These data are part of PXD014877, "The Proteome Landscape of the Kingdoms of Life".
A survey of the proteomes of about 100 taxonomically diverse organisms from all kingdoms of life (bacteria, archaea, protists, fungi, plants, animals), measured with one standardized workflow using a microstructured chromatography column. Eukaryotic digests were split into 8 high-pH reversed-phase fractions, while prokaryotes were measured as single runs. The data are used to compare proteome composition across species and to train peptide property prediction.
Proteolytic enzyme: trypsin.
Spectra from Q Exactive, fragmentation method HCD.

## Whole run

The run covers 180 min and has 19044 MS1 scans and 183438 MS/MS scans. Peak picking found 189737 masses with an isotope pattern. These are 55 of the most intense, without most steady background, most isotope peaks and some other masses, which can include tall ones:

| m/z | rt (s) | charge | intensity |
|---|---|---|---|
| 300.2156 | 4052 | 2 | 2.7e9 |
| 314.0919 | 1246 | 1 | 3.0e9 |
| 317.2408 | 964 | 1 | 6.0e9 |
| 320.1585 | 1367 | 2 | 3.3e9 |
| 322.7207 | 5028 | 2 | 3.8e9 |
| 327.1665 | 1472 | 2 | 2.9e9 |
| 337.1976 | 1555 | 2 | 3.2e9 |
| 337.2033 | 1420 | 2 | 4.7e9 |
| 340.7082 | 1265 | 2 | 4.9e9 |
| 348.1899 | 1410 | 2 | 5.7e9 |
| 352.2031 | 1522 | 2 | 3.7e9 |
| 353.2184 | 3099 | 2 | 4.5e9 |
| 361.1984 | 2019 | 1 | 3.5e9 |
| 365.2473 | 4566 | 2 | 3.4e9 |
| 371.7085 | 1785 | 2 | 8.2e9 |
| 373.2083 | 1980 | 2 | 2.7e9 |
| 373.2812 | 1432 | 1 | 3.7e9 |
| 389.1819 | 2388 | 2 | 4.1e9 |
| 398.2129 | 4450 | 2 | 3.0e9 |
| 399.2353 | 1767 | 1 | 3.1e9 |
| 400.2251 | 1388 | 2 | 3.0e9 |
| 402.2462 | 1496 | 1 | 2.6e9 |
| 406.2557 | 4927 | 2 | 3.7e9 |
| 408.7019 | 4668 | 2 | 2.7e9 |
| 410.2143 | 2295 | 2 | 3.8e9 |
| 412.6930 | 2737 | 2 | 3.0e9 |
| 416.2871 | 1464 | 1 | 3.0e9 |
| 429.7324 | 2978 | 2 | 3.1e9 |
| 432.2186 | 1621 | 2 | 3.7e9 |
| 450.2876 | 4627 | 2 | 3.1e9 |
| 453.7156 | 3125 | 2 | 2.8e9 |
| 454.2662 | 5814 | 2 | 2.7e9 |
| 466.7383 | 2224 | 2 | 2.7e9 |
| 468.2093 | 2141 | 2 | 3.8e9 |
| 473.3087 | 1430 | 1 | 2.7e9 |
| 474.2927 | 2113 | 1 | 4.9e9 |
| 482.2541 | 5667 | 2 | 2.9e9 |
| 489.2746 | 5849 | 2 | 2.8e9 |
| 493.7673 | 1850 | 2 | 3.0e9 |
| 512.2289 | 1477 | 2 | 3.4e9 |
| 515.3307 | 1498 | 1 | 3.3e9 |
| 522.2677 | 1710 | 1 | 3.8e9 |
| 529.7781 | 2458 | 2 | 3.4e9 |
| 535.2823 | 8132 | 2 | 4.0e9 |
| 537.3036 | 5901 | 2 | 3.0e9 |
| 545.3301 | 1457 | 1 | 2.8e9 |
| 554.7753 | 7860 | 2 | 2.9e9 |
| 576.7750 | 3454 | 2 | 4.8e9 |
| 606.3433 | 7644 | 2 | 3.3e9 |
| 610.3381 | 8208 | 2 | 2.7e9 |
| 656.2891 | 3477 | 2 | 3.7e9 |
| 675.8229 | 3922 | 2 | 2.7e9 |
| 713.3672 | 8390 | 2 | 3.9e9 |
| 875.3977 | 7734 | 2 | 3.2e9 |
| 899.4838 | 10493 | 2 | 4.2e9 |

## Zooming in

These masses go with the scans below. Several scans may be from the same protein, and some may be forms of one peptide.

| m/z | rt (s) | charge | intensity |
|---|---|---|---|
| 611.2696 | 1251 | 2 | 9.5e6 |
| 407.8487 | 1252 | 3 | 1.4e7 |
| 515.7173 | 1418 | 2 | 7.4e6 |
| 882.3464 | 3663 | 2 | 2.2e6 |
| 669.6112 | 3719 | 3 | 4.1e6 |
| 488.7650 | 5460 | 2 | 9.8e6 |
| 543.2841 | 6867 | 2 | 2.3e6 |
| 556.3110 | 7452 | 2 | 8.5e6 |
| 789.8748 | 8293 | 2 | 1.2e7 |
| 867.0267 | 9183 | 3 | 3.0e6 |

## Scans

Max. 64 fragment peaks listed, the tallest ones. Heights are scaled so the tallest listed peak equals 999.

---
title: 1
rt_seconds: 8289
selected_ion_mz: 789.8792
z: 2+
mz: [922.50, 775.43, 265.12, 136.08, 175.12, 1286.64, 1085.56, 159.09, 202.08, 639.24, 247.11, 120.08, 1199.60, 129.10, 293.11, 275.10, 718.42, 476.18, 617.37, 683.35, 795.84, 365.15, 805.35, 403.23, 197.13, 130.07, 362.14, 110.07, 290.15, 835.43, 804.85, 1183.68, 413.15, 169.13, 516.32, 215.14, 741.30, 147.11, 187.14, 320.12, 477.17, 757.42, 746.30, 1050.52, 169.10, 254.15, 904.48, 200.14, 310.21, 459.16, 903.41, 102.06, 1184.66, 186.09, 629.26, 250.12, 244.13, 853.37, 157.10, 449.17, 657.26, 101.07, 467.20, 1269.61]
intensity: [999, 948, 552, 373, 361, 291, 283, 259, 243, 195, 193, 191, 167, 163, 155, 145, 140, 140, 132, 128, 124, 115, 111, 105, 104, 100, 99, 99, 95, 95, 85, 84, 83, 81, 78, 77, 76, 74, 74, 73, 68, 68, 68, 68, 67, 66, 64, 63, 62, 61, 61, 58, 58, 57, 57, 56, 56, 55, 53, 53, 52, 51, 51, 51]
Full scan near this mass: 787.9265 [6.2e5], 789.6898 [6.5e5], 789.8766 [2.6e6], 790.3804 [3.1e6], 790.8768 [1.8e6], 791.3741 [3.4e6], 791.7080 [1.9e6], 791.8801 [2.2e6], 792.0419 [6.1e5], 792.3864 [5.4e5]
What each peak is: 175.12 is y1, 290.15 is y2, 403.23 is y3, 516.32 is y4, 617.37 is y5, 718.42 is y6, 775.43 is y7, 922.50 is y8, 1085.56 is y9, 1199.60 is y10, 1286.64 is y11, 293.11 is b2, 657.26 is b5, 757.42 is y7-H2O, 904.48 is y8-H2O, 1269.61 is y11-NH3, 275.10 is b2-H2O, 362.14 is b3-H2O, 476.18 is b4-H2O, 477.17 is b4-NH3, 639.24 is b5-H2O, 102.06 is a1, 265.12 is a2, 629.26 is a5, 187.14 is int TL-CO, 197.13 is int TL-H2O, 202.08 is int SN, 215.14 is int TL, 365.15 is int YSN, 120.08 is imm F, 136.08 is imm Y
Match: EYSNYFGTTLLDR (very high, 99%)

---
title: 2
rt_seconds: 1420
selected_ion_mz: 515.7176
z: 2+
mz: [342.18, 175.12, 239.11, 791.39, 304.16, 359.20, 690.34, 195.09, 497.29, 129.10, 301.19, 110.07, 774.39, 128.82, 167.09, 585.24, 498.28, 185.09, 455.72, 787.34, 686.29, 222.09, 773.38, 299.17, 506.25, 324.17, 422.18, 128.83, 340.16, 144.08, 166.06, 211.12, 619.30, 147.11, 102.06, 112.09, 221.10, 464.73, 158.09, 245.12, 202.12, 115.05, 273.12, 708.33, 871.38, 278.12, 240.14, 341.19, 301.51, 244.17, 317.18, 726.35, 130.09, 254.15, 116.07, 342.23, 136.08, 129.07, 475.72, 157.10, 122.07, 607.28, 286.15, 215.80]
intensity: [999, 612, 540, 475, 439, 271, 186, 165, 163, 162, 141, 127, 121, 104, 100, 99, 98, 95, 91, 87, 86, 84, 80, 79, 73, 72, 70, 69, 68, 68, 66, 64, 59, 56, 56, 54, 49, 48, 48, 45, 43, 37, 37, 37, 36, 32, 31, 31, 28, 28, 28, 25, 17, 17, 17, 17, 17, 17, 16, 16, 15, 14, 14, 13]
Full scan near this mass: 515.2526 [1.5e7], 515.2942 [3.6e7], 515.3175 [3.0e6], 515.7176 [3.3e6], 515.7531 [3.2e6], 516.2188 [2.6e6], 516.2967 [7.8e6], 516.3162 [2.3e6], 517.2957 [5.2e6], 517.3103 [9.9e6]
What each peak is: 175.12 is y1, 422.18 is y3, 585.24 is y4, 686.29 is y5, 787.34 is y6, 115.05 is b2, 158.09 is y1-NH3, 102.06 is imm E, 112.09 is imm R-NH3, 136.08 is imm Y
Match: GGETTYSC(+57.02)R (high, 85%) or anything else (very low, 15%)

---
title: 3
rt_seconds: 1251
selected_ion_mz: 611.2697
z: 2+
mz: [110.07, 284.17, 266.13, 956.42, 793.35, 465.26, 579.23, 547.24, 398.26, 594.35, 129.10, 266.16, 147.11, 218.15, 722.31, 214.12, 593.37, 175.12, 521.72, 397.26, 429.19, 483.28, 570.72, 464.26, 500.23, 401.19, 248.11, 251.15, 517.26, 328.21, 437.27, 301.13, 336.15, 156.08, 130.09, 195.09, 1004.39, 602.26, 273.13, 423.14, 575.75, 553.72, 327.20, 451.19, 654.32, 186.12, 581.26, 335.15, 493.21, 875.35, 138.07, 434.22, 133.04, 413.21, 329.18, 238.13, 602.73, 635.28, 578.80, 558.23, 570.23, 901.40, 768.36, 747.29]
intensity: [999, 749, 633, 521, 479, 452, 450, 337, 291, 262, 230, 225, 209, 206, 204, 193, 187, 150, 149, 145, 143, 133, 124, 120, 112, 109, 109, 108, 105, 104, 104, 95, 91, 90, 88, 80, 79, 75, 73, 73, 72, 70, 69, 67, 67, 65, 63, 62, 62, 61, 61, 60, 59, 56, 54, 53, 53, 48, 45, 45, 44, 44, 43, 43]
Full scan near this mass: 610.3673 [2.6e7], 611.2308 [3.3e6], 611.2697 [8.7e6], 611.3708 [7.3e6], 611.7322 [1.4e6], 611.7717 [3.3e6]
What each peak is: 147.11 is y1, 218.15 is y2, 635.28 is y5, 722.31 is y6, 793.35 is y7, 956.42 is y8, 547.24 is y9 2+, 575.75 is y10 2+, 266.13 is b3, 429.19 is b4, 500.23 is b5, 747.29 is b7, 875.35 is b8, 1004.39 is b9, 129.10 is y1-H2O, 130.09 is y1-NH3, 329.18 is y3-H2O, 248.11 is b3-H2O, 238.13 is a3, 401.19 is a4, 602.26 is prec-H2O 2+, 195.09 is int GH, 273.13 is int HY-CO, 301.13 is int HY, 110.07 is imm H, 133.04 is imm C(cam)
Match: AGHYASC(+57.02)QEAK (very high, 99%)

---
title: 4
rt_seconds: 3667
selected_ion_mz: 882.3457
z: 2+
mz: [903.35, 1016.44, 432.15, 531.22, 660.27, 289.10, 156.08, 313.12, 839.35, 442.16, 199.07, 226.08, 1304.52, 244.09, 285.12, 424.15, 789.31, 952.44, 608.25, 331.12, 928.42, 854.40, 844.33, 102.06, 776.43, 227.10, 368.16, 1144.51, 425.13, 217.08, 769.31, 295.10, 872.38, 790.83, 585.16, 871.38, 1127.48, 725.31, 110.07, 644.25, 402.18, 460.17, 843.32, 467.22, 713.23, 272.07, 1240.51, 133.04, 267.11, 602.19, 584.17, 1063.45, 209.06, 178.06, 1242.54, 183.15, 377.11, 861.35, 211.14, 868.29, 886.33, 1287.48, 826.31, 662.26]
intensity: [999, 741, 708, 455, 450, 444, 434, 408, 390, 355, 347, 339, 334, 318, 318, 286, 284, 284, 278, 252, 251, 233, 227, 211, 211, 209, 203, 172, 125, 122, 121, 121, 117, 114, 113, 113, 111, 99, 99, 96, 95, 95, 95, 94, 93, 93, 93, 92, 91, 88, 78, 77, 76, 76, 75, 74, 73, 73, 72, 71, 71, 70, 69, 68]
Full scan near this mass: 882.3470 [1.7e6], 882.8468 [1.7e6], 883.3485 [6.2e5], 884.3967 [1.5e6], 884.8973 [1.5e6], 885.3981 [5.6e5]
What each peak is: 156.08 is y1, 285.12 is y2, 432.15 is y3, 531.22 is y4, 660.27 is y5, 789.31 is y6, 903.35 is y7, 1016.44 is y8, 1304.52 is y10, 244.09 is b2, 331.12 is b3, 460.17 is b4, 861.35 is b7, 267.11 is y2-H2O, 368.16 is y3-CH4SO, 467.22 is y4-CH4SO, 839.35 is y7-CH4SO, 886.33 is y7-NH3, 952.44 is y8-CH4SO, 1127.48 is y9-NH3, 644.25 is y10-NH3 2+, 226.08 is b2-H2O, 313.12 is b3-H2O, 442.16 is b4-H2O, 602.19 is b5-H2O, 843.32 is b7-H2O, 102.06 is a1, 199.07 is int SE-H2O, 217.08 is int SE, 289.10 is int C(+57.02)Q, 377.11 is int SEC(+57.02), 402.18 is int C(+57.02)QL, 110.07 is imm H, 133.04 is imm C(cam)
Match: ENSEC(+57.02)QLNEEVM(+15.99)EH (very high, 99%)

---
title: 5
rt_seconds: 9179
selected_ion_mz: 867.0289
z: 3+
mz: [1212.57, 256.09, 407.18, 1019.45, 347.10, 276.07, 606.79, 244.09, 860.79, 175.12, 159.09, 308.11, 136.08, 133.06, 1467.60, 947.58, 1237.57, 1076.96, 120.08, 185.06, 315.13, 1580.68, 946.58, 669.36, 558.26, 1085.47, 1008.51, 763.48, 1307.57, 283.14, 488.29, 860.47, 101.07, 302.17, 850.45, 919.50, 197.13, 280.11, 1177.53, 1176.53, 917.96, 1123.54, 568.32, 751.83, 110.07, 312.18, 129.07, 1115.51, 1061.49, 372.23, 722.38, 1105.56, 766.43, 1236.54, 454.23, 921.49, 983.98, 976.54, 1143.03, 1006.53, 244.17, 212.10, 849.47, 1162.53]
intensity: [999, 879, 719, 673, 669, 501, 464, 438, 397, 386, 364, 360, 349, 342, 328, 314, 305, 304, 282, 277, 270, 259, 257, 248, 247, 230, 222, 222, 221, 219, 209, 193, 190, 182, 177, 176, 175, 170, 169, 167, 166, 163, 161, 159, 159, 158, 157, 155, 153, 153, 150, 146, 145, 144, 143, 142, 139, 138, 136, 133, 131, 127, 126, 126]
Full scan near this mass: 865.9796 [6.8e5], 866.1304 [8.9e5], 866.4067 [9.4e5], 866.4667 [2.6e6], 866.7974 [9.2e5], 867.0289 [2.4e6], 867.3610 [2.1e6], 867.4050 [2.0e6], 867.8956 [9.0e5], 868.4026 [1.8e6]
What each peak is: 175.12 is y1, 312.18 is y2, 1061.49 is y8, 1176.53 is y9, 1307.57 is y10, 1467.60 is y11, 1580.68 is y12, 1019.45 is y16 2+, 1076.96 is y17 2+, 276.07 is b2, 347.10 is b3, 101.07 is imm Q, 110.07 is imm H, 120.08 is imm F, 1177.53 is y9 isotope
Match: DC(+57.02)AVDPTC(+57.02)VLC(+57.02)MDC(+57.02)FQNSIHR isolated at M+1 (very high, 99%)

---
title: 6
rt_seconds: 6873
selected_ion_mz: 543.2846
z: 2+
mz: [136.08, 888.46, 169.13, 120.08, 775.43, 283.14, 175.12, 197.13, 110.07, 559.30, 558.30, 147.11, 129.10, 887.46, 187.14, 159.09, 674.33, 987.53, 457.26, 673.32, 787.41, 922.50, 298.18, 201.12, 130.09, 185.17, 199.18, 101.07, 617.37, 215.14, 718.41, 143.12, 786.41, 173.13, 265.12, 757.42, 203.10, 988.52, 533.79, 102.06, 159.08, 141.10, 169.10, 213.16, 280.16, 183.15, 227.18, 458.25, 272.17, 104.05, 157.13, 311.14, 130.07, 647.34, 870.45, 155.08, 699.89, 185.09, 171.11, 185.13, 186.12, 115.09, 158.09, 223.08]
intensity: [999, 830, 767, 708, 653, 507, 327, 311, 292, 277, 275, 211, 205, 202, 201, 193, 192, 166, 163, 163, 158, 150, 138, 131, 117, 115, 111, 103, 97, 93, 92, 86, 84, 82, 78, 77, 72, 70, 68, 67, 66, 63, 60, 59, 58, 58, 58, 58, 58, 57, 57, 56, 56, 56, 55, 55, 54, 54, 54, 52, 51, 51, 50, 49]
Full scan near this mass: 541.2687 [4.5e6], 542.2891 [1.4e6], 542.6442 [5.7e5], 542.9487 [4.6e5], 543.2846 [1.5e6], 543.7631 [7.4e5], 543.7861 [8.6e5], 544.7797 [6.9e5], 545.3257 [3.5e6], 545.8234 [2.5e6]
Compared with scan 1, this peptide measures about 493.19 Da lighter. Shared peaks include that scan's y1, y5, y6, y7 and y8.
What each peak is: 175.12 is y1, 617.37 is y5, 718.41 is y6, 775.43 is y7, 922.50 is y8, 311.14 is b2, 158.09 is y1-NH3, 757.42 is y7-H2O, 283.14 is a2, 120.08 is imm F, 136.08 is imm Y
Match: YFGTTLLDR (very high, 99%)

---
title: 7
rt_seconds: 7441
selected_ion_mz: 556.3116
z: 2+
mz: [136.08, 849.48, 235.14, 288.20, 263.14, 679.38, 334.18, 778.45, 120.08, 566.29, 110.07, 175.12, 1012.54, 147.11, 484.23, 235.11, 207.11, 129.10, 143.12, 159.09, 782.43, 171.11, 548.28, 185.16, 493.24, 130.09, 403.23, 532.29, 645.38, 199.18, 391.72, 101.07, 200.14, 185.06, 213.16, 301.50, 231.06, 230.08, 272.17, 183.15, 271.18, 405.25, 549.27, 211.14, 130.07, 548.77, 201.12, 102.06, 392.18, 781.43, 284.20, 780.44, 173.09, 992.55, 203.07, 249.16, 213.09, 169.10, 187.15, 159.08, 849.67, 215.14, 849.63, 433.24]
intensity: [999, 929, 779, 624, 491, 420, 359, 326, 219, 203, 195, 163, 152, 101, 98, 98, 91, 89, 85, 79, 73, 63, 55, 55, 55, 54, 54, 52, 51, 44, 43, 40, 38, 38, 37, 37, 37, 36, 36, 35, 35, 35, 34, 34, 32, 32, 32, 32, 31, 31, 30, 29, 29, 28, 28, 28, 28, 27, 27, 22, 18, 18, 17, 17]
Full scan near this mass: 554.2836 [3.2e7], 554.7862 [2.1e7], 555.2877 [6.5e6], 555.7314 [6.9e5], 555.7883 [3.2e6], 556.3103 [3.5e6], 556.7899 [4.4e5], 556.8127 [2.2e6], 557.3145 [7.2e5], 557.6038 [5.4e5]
What each peak is: 175.12 is y1, 288.20 is y2, 403.23 is y3, 566.29 is y4, 679.38 is y5, 778.45 is y6, 849.48 is y7, 1012.54 is y8, 263.14 is b2, 334.18 is b3, 433.24 is b4, 271.18 is y2-NH3, 548.28 is y4-H2O, 549.27 is y4-NH3, 235.14 is a2, 405.25 is a4, 143.12 is int AV-CO, 171.11 is int AV, 185.16 is int VI-CO, 207.11 is int YA-CO, 213.16 is int VI, 235.11 is int YA, 284.20 is int AVI, 136.08 is imm Y
Match: VYAVIYDLR (very high, 99%)

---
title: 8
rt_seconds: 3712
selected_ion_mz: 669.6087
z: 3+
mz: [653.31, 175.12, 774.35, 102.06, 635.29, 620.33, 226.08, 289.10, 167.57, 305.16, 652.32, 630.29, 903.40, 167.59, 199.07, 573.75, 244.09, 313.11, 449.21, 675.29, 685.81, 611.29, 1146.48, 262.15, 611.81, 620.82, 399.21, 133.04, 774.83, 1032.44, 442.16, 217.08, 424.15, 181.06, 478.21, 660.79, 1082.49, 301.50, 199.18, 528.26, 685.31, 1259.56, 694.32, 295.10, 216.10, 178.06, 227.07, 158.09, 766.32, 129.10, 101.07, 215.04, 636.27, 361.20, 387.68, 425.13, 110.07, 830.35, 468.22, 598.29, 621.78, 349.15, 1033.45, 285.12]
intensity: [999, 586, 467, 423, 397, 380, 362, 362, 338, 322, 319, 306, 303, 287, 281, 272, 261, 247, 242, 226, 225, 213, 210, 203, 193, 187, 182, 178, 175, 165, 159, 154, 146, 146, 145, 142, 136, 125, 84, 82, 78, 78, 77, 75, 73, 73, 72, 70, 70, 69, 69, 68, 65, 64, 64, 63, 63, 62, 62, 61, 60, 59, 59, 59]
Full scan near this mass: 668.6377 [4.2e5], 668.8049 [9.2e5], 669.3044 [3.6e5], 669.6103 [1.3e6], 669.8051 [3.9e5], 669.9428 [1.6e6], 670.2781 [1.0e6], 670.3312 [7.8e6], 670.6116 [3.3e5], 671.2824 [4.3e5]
Compared with scan 4, this peptide measures about 243.13 Da heavier. Recurring here: that scan's b2. Shifted by that mass: scan 4's y1 to 399.21 (y3 here), y2 to 528.26 (y4 here), y3 to 675.29 (y5 here), y4 to 774.35 (y6 here), y5 to 903.40 (y7 here).
What each peak is: 175.12 is y1, 262.15 is y2, 399.21 is y3, 528.26 is y4, 675.29 is y5, 774.35 is y6, 387.68 is y6 2+, 903.40 is y7, 1032.44 is y8, 1146.48 is y9, 573.75 is y9 2+, 1259.56 is y10, 630.29 is y10 2+, 694.32 is y11 2+, 244.09 is b2, 158.09 is y1-NH3, 611.29 is y5-CH4SO, 1082.49 is y9-CH4SO, 598.29 is y10-CH4SO 2+, 621.78 is y10-NH3 2+, 685.31 is y11-H2O 2+, 685.81 is y11-NH3 2+, 226.08 is b2-H2O, 227.07 is b2-NH3, 313.11 is b3-H2O, 442.16 is b4-H2O, 102.06 is a1, 216.10 is a2, 199.07 is int SE-H2O, 217.08 is int SE, 289.10 is int C(+57.02)Q, 101.07 is imm Q, 110.07 is imm H, 133.04 is imm C(cam)
Match: ENSEC(+57.02)QLNEEVM(+15.99)EHSR (very high, 99%)

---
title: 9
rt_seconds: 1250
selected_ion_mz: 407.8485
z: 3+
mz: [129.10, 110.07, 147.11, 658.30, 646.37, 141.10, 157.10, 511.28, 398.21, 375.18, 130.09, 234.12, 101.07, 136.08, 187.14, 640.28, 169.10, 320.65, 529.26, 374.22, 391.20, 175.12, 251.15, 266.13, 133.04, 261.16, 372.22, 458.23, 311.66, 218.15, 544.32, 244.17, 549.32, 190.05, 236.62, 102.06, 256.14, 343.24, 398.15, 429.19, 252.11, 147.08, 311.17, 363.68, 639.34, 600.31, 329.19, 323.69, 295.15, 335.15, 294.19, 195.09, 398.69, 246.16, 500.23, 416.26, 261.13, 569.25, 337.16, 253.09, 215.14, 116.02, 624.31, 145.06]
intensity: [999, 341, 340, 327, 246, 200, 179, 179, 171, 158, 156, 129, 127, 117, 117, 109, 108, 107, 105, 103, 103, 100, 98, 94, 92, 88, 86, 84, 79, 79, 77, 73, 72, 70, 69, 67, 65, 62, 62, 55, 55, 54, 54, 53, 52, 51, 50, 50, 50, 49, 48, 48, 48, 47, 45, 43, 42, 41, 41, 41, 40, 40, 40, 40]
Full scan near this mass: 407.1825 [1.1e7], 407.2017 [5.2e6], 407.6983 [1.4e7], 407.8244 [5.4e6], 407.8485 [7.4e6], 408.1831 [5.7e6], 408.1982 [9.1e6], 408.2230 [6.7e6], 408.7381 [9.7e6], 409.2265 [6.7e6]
Same neutral mass as scan 3, in a different charge state and at about the same time. Shared peaks include scan 3's b3, b4, b5, y1 and y2.
What each peak is: 147.11 is y1, 218.15 is y2, 266.13 is b3, 429.19 is b4, 500.23 is b5, 129.10 is y1-H2O, 130.09 is y1-NH3, 329.19 is y3-H2O, 458.23 is y4-NH3, 569.25 is b6-H2O, 101.07 is a2, 102.06 is imm E, 110.07 is imm H, 133.04 is imm C(cam), 136.08 is imm Y
Match: AGHYASC(+57.02)QEAK (very high, 99%)

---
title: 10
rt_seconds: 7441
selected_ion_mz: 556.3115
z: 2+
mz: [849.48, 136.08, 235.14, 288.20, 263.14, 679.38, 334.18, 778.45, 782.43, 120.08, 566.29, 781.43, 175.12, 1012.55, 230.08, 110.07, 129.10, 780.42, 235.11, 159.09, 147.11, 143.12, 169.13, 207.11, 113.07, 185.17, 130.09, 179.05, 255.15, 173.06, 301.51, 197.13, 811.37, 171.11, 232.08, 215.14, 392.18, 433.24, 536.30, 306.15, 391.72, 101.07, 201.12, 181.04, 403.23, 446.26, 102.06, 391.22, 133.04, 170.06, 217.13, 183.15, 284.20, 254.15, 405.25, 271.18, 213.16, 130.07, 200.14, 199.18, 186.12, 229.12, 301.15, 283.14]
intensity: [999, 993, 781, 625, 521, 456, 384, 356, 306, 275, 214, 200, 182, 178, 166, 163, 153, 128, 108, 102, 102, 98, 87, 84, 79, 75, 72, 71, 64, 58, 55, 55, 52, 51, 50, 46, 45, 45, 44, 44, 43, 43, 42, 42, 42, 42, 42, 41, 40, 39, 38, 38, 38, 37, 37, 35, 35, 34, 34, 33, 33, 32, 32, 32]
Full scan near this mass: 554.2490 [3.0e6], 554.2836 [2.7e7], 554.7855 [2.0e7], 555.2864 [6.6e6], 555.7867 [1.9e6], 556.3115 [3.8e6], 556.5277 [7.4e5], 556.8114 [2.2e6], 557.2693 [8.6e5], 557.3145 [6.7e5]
The same precursor as scan 7 and at about the same time. The peaks in common include scan 7's y1, y2, y3, y4, y5, y6, y7 and y8.
What each peak is: 175.12 is y1, 288.20 is y2, 403.23 is y3, 566.29 is y4, 679.38 is y5, 778.45 is y6, 849.48 is y7, 1012.55 is y8, 263.14 is b2, 334.18 is b3, 433.24 is b4, 271.18 is y2-NH3, 235.14 is a2, 405.25 is a4, 143.12 is int AV-CO, 171.11 is int AV, 185.17 is int VI-CO, 201.12 is int DL-CO, 207.11 is int YA-CO, 213.16 is int VI, 229.12 is int DL, 235.11 is int YA, 284.20 is int AVI, 392.18 is int IYD, 136.08 is imm Y
Match: VYAVIYDLR (very high, 99%)

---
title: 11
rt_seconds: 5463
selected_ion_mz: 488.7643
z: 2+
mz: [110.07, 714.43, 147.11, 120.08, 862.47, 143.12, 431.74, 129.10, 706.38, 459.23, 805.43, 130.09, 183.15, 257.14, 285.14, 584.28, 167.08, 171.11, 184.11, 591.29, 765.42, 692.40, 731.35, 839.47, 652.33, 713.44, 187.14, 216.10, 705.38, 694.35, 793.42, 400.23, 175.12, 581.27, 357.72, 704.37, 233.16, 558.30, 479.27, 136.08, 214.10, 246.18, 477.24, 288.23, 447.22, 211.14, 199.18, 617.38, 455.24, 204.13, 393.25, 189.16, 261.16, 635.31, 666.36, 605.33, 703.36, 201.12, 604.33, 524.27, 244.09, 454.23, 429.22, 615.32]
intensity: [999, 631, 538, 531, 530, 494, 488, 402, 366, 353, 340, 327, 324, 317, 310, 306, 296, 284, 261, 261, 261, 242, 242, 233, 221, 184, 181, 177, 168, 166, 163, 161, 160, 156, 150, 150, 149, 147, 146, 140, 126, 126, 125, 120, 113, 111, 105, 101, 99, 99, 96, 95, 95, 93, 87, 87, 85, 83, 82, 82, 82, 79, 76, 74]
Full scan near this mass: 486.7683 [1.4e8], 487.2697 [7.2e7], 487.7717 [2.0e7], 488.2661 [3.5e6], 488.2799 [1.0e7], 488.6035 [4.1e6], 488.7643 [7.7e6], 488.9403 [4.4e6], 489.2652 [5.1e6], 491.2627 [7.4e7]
What each peak is: 147.11 is y1, 246.18 is y2, 393.25 is y3, 692.40 is y6, 839.47 is y7, 285.14 is b2, 455.24 is b4, 584.28 is b5, 731.35 is b6, 129.10 is y1-H2O, 130.09 is y1-NH3, 604.33 is y5-NH3, 257.14 is a2, 703.36 is a6, 447.22 is int FAVE, 110.07 is imm H, 120.08 is imm F
Match: HFAVEFVK (very high, 99%)

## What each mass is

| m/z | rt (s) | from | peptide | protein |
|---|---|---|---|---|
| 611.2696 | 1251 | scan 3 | AGHYASC(+57.02)QEAK | UBR1 |
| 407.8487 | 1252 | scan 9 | AGHYASC(+57.02)QEAK | UBR1 |
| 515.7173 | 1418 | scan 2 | GGETTYSC(+57.02)R | UBR1 |
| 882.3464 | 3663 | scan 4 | ENSEC(+57.02)QLNEEVM(+15.99)EH | UBR1 |
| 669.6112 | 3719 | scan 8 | ENSEC(+57.02)QLNEEVM(+15.99)EHSR | UBR1 |
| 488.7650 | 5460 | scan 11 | HFAVEFVK | UBR1 |
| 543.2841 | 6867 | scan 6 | YFGTTLLDR | NUDT12 |
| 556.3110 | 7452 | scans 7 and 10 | VYAVIYDLR | UBR1 |
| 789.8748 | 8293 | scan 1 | EYSNYFGTTLLDR | NUDT12 |
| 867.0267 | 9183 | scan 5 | DC(+57.02)AVDPTC(+57.02)VLC(+57.02)MDC(+57.02)FQNSIHR isolated at M+1 | UBR1 |

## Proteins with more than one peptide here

- Scans 1 and 6: 2 peptides of NAD-capped RNA hydrolase NUDT12 (NUDT12, E1C2E5). These scans cover residues 116-128 of its 465 residues.
- Scans 2, 3, 4, 5, 7, 8, 9, 10 and 11: 7 peptides of E3 ubiquitin-protein ligase (UBR1, A0A8V0ZM17). These scans cover residues 108-137, 179-194, 277-287, 391-398 and 476-484 of its 1761 residues.